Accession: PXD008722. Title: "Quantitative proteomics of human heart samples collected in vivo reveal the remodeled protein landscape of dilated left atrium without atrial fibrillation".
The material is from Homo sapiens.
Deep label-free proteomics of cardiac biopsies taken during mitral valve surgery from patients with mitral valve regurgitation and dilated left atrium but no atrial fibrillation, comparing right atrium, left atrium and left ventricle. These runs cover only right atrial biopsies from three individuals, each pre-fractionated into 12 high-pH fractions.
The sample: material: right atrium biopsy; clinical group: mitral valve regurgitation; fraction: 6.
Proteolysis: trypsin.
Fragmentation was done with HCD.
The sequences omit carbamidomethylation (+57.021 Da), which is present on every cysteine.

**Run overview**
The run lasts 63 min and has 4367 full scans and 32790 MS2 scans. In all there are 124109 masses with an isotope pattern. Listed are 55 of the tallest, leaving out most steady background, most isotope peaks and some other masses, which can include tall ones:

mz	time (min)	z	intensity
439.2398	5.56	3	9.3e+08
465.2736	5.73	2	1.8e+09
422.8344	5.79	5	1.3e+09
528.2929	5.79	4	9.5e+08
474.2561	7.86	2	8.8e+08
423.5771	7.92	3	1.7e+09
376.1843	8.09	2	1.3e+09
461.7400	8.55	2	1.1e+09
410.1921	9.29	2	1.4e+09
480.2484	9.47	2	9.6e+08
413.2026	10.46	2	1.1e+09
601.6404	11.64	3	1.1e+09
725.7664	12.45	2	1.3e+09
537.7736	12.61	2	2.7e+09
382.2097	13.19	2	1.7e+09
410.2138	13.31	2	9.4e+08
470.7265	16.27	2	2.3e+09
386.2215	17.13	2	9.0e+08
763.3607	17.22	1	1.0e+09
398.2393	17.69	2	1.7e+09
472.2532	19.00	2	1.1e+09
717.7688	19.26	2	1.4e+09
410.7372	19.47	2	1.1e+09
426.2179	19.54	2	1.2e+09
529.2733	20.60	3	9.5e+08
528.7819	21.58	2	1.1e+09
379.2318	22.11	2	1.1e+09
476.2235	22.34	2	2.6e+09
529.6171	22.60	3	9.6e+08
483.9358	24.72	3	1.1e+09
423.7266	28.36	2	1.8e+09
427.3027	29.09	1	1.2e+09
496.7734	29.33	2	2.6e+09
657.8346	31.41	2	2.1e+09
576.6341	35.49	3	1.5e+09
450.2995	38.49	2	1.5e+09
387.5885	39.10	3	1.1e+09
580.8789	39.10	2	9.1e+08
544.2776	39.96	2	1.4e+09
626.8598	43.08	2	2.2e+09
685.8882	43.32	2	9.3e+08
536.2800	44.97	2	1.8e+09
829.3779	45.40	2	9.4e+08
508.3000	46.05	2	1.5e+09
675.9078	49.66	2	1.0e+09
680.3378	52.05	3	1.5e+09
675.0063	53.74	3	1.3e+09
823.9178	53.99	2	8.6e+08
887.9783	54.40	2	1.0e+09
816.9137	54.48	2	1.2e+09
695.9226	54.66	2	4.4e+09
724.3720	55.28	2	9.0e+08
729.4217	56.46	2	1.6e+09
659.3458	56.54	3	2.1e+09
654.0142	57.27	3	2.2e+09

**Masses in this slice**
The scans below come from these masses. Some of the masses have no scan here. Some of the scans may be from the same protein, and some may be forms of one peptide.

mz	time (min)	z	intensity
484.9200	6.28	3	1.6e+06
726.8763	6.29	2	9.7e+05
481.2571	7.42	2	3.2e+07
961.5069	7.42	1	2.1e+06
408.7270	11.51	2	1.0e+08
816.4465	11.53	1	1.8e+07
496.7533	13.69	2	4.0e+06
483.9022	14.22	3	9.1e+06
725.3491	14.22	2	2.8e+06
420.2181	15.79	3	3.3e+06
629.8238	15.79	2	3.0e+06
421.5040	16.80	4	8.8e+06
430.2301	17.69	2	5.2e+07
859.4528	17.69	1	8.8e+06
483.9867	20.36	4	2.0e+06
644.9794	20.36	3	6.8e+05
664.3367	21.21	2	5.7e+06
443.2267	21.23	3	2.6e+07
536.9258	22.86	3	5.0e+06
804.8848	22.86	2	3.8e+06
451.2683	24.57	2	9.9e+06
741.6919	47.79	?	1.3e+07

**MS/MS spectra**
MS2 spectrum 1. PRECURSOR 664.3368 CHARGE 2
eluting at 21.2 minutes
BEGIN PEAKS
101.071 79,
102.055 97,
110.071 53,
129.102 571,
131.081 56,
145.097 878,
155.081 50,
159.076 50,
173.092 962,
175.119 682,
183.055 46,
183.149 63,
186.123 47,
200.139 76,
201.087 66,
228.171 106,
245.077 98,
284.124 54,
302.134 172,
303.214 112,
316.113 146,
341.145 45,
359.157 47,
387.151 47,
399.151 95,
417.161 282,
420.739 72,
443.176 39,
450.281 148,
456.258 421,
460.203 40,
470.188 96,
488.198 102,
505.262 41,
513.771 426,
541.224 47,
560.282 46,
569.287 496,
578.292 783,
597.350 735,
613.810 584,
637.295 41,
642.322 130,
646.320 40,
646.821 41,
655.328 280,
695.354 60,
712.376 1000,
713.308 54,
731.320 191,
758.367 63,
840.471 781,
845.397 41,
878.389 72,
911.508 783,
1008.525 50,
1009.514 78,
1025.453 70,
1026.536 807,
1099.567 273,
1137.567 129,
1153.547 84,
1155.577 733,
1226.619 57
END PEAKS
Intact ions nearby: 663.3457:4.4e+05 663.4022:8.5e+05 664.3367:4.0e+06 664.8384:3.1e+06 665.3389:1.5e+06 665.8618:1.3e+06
Peak annotations: 175.12 [y1 +R], 303.21 [y2 +K], 450.28 [y3 +F], 597.35 [y4 +F], 712.38 [y5 +D], 840.47 [y6 +K], 420.74 [y6²⁺], 911.51 [y7 +A], 456.26 [y7²⁺], 1026.54 [y8 +D], 513.77 [y8²⁺], 1155.58 [y9 +E], 578.29 [y9²⁺], 1226.62 [y10 +A], 613.81 [y10²⁺], 173.09 [b2 +TA], 302.13 [b3 +E], 417.16 [b4 +D], 488.20 [b5 +A], 731.32 [b7 +KD], 878.39 [b8 +F], 1025.45 [b9 +F], 1153.55 [b10 +K], 695.35 [y5-NH3], 1008.53 [y8-H2O], 1009.51 [y8-NH3], 505.26 [y8-NH3²⁺], 1137.57 [y9-H2O], 569.29 [y9-H2O²⁺], 155.08 [b2-H2O], 284.12 [b3-H2O], 399.15 [b4-H2O], 470.19 [b5-H2O], 713.31 [b7-H2O], 145.10 [a2], 460.20 [a5], 655.33 [p-H2O²⁺], 200.14 [AK internal], 201.09 [AE internal], 245.08 [ED internal], 316.11 [AED internal], 387.15 [AEDA internal], 102.06 [Imm-E]
Peptide matches: {"TAEDAKDFFKR": "confident"}

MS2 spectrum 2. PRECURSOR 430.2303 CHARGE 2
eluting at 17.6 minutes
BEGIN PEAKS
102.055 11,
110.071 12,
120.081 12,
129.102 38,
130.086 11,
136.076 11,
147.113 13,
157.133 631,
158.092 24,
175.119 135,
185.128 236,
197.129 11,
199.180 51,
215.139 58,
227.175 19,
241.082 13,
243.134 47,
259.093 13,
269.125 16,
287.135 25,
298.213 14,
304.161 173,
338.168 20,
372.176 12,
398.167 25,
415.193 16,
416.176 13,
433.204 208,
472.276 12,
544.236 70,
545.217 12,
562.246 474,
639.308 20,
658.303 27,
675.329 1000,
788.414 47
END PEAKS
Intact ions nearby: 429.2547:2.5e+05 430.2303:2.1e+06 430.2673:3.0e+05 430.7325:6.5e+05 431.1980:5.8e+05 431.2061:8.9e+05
Peak annotations: 175.12 [y1 +R], 304.16 [y2 +E], 433.20 [y3 +E], 562.25 [y4 +E], 675.33 [y5 +L], 338.17 [y5²⁺], 788.41 [y6 +L], 185.13 [b2 +AL], 298.21 [b3 +L], 158.09 [y1-NH3], 287.14 [y2-NH3], 415.19 [y3-H2O], 416.18 [y3-NH3], 544.24 [y4-H2O], 545.22 [y4-NH3], 658.30 [y5-NH3], 157.13 [a2], 199.18 [LL-CO internal], 215.14 [LE-CO internal], 227.18 [LL internal], 241.08 [EE-H2O internal], 243.13 [LE internal], 259.09 [EE internal], 372.18 [LEE internal], 102.06 [Imm-E]
Peptide matches: {"ALLEEER": "confident"}

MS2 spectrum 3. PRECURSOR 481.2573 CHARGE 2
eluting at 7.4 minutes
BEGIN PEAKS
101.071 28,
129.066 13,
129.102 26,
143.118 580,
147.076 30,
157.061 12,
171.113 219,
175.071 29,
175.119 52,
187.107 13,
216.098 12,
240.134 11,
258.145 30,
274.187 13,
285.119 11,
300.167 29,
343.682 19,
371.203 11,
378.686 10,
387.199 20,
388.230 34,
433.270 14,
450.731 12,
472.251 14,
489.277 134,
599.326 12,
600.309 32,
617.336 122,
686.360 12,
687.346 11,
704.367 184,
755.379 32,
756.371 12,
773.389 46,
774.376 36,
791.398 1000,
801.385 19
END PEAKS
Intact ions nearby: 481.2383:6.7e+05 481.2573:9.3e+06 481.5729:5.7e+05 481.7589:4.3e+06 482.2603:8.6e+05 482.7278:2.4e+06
Peak annotations: 175.12 [y1 +R], 274.19 [y2 +V], 388.23 [y3 +N], 489.28 [y4 +T], 617.34 [y5 +Q], 704.37 [y6 +S], 791.40 [y7 +S], 171.11 [b2 +AV], 258.15 [b3 +S], 371.20 [y3-NH3], 599.33 [y5-H2O], 600.31 [y5-NH3], 300.17 [y5-H2O²⁺], 686.36 [y6-H2O], 687.35 [y6-NH3], 343.68 [y6-H2O²⁺], 773.39 [y7-H2O], 774.38 [y7-NH3], 387.20 [y7-H2O²⁺], 240.13 [b3-H2O], 143.12 [a2], 472.25 [p-H2O²⁺], 147.08 [SS-CO internal], 157.06 [SS-H2O internal], 175.07 [SS internal], 187.11 [VS internal], 216.10 [SQ internal], 101.07 [Imm-Q]
Peptide matches: {"AVSSQTNVR": "confident"}

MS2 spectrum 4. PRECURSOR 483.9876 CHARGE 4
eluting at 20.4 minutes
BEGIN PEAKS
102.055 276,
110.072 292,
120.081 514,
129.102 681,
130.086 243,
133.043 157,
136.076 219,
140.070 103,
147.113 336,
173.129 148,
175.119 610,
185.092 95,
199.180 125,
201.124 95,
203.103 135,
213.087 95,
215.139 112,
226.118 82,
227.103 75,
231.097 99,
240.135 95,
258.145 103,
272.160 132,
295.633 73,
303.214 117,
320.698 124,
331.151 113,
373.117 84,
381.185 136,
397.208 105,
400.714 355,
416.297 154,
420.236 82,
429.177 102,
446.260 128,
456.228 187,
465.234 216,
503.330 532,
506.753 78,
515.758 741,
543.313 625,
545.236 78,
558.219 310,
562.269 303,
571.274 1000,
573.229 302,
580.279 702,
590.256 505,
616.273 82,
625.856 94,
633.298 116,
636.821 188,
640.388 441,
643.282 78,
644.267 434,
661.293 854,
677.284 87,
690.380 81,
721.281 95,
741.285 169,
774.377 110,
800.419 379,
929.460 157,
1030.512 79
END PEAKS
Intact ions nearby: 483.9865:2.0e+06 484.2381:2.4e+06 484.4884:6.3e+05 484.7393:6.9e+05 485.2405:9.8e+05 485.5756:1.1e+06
Peak annotations: 175.12 [y1 +R], 303.21 [y2 +K], 416.30 [y3 +L], 503.33 [y4 +S], 640.39 [y5 +H], 320.70 [y5²⁺], 800.42 [y6 +C], 400.71 [y6²⁺], 929.46 [y7 +E], 465.23 [y7²⁺], 1030.51 [y8 +T], 515.76 [y8²⁺], 580.28 [y9²⁺ +E], 636.82 [y10²⁺ +L], 258.15 [b2 +KE], 590.26 [b4 +W(diox)N], 295.63 [b4²⁺], 661.29 [b5 +A], 331.15 [b5²⁺], 774.38 [b6 +L], 456.23 [y7-H2O²⁺], 506.75 [y8-H2O²⁺], 571.27 [y9-H2O²⁺], 240.14 [b2-H2O], 573.23 [b4-NH3], 643.28 [b5-H2O], 644.27 [b5-NH3], 633.30 [a5], 173.13 [SL-CO internal], 201.12 [SL internal], 203.10 [ET-CO internal], 213.09 [ET-H2O internal], 231.10 [ET internal], 102.06 [Imm-E], 110.07 [Imm-H], 133.04 [Imm-C(cam)]
Peptide matches: {"KEW(diox)NALETECHSLKR": "probable"}

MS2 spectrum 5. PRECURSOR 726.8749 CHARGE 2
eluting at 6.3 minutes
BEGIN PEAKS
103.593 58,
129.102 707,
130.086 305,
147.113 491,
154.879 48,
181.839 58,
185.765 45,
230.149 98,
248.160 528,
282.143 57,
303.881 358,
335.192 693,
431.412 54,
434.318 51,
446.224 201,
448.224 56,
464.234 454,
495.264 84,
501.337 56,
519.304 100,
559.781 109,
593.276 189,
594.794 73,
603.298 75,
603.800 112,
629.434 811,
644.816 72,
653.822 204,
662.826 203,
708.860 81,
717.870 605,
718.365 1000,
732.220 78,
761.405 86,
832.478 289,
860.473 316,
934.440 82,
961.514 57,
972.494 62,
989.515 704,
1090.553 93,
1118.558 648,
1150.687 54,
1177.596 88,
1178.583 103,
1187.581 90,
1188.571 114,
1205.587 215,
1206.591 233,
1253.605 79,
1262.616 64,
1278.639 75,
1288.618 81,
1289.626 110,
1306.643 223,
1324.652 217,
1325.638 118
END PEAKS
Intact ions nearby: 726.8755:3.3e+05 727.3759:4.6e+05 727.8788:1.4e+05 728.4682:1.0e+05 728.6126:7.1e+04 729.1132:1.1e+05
Peak annotations: 147.11 [y1 +K], 248.16 [y2 +T], 335.19 [y3 +S], 464.23 [y4 +E], 593.28 [y5 +E], 934.44 [y8 +NQV], 1090.55 [y9 +R], 1253.61 [y10 +Y], 1324.65 [y11 +A], 662.83 [y11²⁺], 519.30 [b4], 761.41 [b6 +NQ], 860.47 [b7 +V], 989.52 [b8 +E], 495.26 [b8²⁺], 1118.56 [b9 +E], 559.78 [b9²⁺], 1205.59 [b10 +S], 603.30 [b10²⁺], 1306.64 [b11 +T], 653.82 [b11²⁺], 129.10 [y1-H2O], 130.09 [y1-NH3], 230.15 [y2-H2O], 446.22 [y4-H2O], 972.49 [b8-NH3], 1187.58 [b10-H2O], 1188.57 [b10-NH3], 1288.62 [b11-H2O], 644.82 [b11-H2O²⁺], 832.48 [a7], 961.51 [a8], 1177.60 [a10], 1278.64 [a11], 717.87 [p-H2O²⁺], 718.37 [p-NH3²⁺], 603.80 [b10²⁺+i], 1206.59 [b10+i], 1289.63 [b11-H2O+i]
Peptide matches: {"KAYRNQVEESTK": "confident"}

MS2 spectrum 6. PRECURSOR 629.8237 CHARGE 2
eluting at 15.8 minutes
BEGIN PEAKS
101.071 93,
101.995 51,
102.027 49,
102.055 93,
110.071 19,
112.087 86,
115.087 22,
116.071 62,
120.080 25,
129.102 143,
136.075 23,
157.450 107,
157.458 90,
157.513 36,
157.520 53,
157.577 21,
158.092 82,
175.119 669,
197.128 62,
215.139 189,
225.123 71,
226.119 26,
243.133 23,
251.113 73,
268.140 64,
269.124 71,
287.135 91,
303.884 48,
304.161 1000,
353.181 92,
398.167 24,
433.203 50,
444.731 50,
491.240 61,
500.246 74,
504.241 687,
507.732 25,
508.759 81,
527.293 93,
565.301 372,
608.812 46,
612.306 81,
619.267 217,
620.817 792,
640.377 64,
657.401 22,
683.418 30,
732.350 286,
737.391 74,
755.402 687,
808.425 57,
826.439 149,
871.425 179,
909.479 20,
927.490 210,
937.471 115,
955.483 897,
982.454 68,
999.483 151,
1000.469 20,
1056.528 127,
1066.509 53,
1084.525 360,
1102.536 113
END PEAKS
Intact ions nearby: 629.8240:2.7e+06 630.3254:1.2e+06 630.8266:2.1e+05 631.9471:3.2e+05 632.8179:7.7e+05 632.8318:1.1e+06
Peak annotations: 175.12 [y1 +R], 304.16 [y2 +E], 433.20 [y3 +E], 504.24 [y4 +A], 619.27 [y5 +D], 732.35 [y6 +L], 444.73 [y7²⁺ +R], 508.76 [y8²⁺ +Q], 565.30 [y9²⁺ +L], 243.13 [b2 +EL], 527.29 [b4 +QR], 640.38 [b5 +L], 755.40 [b6 +D], 826.44 [b7 +A], 955.48 [b8 +E], 1084.53 [b9 +E], 158.09 [y1-NH3], 287.14 [y2-NH3], 871.43 [y7-NH3], 999.48 [y8-NH3], 500.25 [y8-NH3²⁺], 225.12 [b2-H2O], 353.18 [b3-H2O], 737.39 [b6-H2O], 808.43 [b7-H2O], 937.47 [b8-H2O], 1066.51 [b9-H2O], 102.06 [a1], 215.14 [a2], 927.49 [a8], 1056.53 [a9], 620.82 [p-H2O²⁺], 101.07 [Imm-Q], 112.09 [Imm-R-NH3]
Peptide matches: {"ELQRLDAEER": "confident"}

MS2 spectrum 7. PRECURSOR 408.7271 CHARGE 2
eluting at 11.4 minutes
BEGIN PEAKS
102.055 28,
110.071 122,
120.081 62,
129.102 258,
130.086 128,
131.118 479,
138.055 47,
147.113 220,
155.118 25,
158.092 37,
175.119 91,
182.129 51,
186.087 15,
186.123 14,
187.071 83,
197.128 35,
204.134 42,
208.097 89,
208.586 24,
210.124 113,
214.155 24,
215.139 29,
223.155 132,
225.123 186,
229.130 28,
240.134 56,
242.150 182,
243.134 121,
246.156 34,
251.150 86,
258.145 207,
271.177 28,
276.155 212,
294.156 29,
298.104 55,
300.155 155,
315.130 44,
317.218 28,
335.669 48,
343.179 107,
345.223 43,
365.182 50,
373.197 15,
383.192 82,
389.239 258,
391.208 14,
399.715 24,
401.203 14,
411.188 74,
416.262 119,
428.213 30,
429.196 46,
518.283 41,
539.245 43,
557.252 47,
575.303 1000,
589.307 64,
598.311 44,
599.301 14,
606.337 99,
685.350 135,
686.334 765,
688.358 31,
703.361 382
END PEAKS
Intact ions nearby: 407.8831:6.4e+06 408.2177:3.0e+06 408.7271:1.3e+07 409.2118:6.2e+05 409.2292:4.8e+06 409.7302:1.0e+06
Peak annotations: 147.11 [y1 +K], 276.16 [y2 +E], 389.24 [y3 +L], 518.28 [y4 +E], 575.30 [y5 +G], 703.36 [y6 +Q], 242.15 [b2 +LQ], 428.21 [b4 +GE], 129.10 [y1-H2O], 130.09 [y1-NH3], 258.15 [y2-H2O], 685.35 [y6-H2O], 686.33 [y6-NH3], 343.18 [y6-H2O²⁺], 225.12 [b2-NH3], 411.19 [b4-NH3], 214.16 [a2], 271.18 [a3], 158.09 [QG-CO internal], 186.09 [QG internal], 187.07 [GE internal], 215.14 [EL-CO internal], 243.13 [EL internal], 300.16 [GEL internal], 315.13 [QGE internal], 429.20 [GELE internal], 102.06 [Imm-E]
Peptide matches: {"LQGELEK": "confident"}

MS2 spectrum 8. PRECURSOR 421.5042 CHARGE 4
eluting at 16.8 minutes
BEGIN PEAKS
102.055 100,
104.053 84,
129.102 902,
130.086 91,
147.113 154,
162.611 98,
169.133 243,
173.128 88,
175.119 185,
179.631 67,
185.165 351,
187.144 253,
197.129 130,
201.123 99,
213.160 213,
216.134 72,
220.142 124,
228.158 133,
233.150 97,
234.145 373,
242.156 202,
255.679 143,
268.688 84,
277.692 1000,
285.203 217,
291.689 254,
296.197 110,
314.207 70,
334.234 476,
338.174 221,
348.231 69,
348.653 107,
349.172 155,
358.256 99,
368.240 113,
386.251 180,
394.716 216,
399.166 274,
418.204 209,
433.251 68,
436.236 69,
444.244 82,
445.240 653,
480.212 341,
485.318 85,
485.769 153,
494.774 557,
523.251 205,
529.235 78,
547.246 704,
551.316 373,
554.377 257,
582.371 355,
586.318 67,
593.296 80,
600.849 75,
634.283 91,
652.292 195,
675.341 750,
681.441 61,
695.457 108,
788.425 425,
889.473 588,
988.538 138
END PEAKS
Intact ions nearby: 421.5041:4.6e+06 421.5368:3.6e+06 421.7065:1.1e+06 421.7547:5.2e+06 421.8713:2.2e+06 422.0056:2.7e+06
Peak annotations: nothing assigned
Peptide matches: unidentified

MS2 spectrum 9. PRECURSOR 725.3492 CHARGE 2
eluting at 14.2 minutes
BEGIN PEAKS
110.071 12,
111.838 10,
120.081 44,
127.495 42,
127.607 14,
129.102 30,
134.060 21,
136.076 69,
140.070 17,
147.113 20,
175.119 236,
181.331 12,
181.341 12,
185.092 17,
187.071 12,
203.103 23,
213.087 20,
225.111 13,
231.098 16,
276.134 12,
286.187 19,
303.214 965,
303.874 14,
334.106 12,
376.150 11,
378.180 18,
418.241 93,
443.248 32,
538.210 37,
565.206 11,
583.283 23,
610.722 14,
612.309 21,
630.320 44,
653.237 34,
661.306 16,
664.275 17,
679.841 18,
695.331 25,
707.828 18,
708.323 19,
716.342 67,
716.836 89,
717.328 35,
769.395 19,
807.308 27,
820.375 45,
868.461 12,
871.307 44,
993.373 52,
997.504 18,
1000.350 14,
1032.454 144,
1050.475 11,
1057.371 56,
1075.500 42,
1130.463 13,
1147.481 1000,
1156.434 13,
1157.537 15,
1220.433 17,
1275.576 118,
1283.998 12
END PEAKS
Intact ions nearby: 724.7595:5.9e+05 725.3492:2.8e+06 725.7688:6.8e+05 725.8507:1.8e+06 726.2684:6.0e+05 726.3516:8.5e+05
Peak annotations: 175.12 [y1 +R], 303.21 [y2 +K], 418.24 [y3 +D], 630.32 [y5 +PD], 443.25 [y7²⁺ +VR], 276.13 [b3 +GAF], 565.21 [b5 +CE], 664.28 [b6 +V], 820.38 [b7 +R], 1032.45 [b9 +PD], 1147.48 [b10 +D], 1275.58 [b11 +K], 286.19 [y2-NH3], 612.31 [y5-H2O], 769.40 [y6-NH3], 868.46 [y7-NH3], 997.50 [y8-NH3], 1157.54 [y9-NH3], 1130.46 [b10-NH3], 716.34 [p-H2O²⁺], 716.84 [p-NH3²⁺], 185.09 [PD-CO internal], 213.09 [PD internal], 120.08 [Imm-F]
Peptide matches: {"GAFCEVRPDDKR": "confident"}

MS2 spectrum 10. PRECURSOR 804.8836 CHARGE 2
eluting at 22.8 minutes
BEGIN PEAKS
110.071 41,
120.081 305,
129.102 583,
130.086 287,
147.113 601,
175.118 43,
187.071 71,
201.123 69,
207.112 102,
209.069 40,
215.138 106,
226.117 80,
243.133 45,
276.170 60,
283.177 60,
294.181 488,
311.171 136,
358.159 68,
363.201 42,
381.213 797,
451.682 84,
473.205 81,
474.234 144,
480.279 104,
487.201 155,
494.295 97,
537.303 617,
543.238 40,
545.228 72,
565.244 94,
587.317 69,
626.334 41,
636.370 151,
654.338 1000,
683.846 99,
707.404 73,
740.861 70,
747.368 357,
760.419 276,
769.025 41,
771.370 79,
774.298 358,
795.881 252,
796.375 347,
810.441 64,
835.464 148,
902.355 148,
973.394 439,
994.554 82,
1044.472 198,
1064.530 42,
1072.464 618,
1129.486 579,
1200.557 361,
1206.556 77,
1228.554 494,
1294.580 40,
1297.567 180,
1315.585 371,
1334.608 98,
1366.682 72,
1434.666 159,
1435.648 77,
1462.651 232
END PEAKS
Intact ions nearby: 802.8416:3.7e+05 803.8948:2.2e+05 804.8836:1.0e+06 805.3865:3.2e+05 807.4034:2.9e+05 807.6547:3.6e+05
Peak annotations: 147.11 [y1 +K], 294.18 [y2 +F], 381.21 [y3 +S], 480.28 [y4 +V], 537.30 [y5 +G], 636.37 [y6 +V], 707.40 [y7 +A], 835.46 [y8 +Q], 1064.53 [y10 +ND], 654.34 [y12²⁺ +SR], 747.37 [y14²⁺ +AD], 187.07 [b2 +DA], 545.23 [b5 +DSR], 774.30 [b7 +ND], 902.36 [b8 +Q], 451.68 [b8²⁺], 973.39 [b9 +A], 487.20 [b9²⁺], 1072.46 [b10 +V], 1129.49 [b11 +G], 565.24 [b11²⁺], 1228.55 [b12 +V], 1315.59 [b13 +S], 1462.65 [b14 +F], 129.10 [y1-H2O], 130.09 [y1-NH3], 276.17 [y2-H2O], 363.20 [y3-H2O], 1297.57 [b13-H2O], 1044.47 [a10], 1200.56 [a12], 1434.67 [a14], 795.88 [p-H2O²⁺], 796.38 [p-NH3²⁺], 120.08 [Imm-F]
Peptide matches: {"DADSRNDQAVGVSFK": "confident"}

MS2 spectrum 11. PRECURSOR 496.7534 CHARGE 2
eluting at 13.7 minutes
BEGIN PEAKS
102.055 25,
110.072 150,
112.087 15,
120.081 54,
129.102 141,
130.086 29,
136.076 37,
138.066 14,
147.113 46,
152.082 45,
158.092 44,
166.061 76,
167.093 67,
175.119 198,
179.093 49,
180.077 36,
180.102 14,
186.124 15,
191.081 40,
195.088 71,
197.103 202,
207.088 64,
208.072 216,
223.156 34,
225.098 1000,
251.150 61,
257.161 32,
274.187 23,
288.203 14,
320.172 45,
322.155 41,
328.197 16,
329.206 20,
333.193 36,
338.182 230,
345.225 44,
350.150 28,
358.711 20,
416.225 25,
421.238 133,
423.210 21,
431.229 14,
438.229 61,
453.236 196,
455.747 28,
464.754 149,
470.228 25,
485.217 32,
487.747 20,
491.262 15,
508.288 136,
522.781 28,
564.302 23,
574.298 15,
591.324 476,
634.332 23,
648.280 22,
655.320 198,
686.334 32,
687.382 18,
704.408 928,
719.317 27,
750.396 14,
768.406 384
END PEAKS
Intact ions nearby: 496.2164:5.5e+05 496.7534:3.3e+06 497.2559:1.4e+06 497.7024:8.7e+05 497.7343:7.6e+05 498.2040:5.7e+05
Peak annotations: 175.12 [y1 +R], 274.19 [y2 +V], 345.23 [y3 +A], 508.29 [y4 +Y], 655.32 [y5 +M(ox)], 768.41 [y6 +L], 453.24 [y7²⁺ +H], 225.10 [b2 +SH], 338.18 [b3 +L], 485.22 [b4 +M(ox)], 648.28 [b5 +Y], 719.32 [b6 +A], 158.09 [y1-NH3], 257.16 [y2-NH3], 328.20 [y3-NH3], 491.26 [y4-NH3], 591.32 [y5-CH4SO], 704.41 [y6-CH4SO], 421.24 [y7-CH4SO²⁺], 207.09 [b2-H2O], 320.17 [b3-H2O], 197.10 [a2], 464.75 [p-CH4SO²⁺], 487.75 [p-H2O²⁺], 223.16 [HL-CO internal], 251.15 [HL internal], 110.07 [Imm-H], 112.09 [Imm-R-NH3], 136.08 [Imm-Y]
Peptide matches: {"SHLM(ox)YAVR": "confident"}

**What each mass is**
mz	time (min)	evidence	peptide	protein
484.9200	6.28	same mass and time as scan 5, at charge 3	KAYRNQVEESTK	SLMAP
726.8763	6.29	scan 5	KAYRNQVEESTK	SLMAP
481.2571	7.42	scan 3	AVSSQTNVR	SYNM
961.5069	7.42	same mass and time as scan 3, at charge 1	AVSSQTNVR	SYNM
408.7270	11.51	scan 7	LQGELEK	SLMAP (or a close relative)
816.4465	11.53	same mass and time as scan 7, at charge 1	LQGELEK	SLMAP (or a close relative)
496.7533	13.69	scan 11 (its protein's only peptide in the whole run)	SHLM(ox)YAVR	TSC22D1 (or a close relative) (rests on one peptide)
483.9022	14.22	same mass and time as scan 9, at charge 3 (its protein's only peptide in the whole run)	GAFCEVRPDDKR	OGA (rests on one peptide)
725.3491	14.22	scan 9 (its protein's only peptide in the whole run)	GAFCEVRPDDKR	OGA (rests on one peptide)
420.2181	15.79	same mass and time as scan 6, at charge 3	ELQRLDAEER	SYNM
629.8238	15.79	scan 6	ELQRLDAEER	SYNM
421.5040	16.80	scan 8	no label	-
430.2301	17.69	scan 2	ALLEEER	SLMAP (or a close relative)
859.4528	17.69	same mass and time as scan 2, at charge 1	ALLEEER	SLMAP (or a close relative)
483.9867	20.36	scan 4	KEW(diox)NALETECHSLKR	SLMAP
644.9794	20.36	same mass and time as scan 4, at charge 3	KEW(diox)NALETECHSLKR	SLMAP
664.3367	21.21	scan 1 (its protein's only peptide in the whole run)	TAEDAKDFFKR	PFDN5 (rests on one peptide)
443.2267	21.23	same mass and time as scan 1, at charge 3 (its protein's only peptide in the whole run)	TAEDAKDFFKR	PFDN5 (rests on one peptide)
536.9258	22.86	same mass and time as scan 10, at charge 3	DADSRNDQAVGVSFK	SYNM
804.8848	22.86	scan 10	DADSRNDQAVGVSFK	SYNM
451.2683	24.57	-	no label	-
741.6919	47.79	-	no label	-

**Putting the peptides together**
- Scans 2, 4, 5 and 7: 4 peptides of Sarcolemmal membrane-associated protein (SLMAP, Q14BN4). These scans cover residues 525-543, 655-661 and 664-678 of its 828 residues. 2 of the peptides could also come from a close relative.
- Scans 3, 6 and 10: 3 peptides of Synemin (SYNM, O15061). These scans cover residues 94-103, 418-426 and 1492-1506 of its 1565 residues.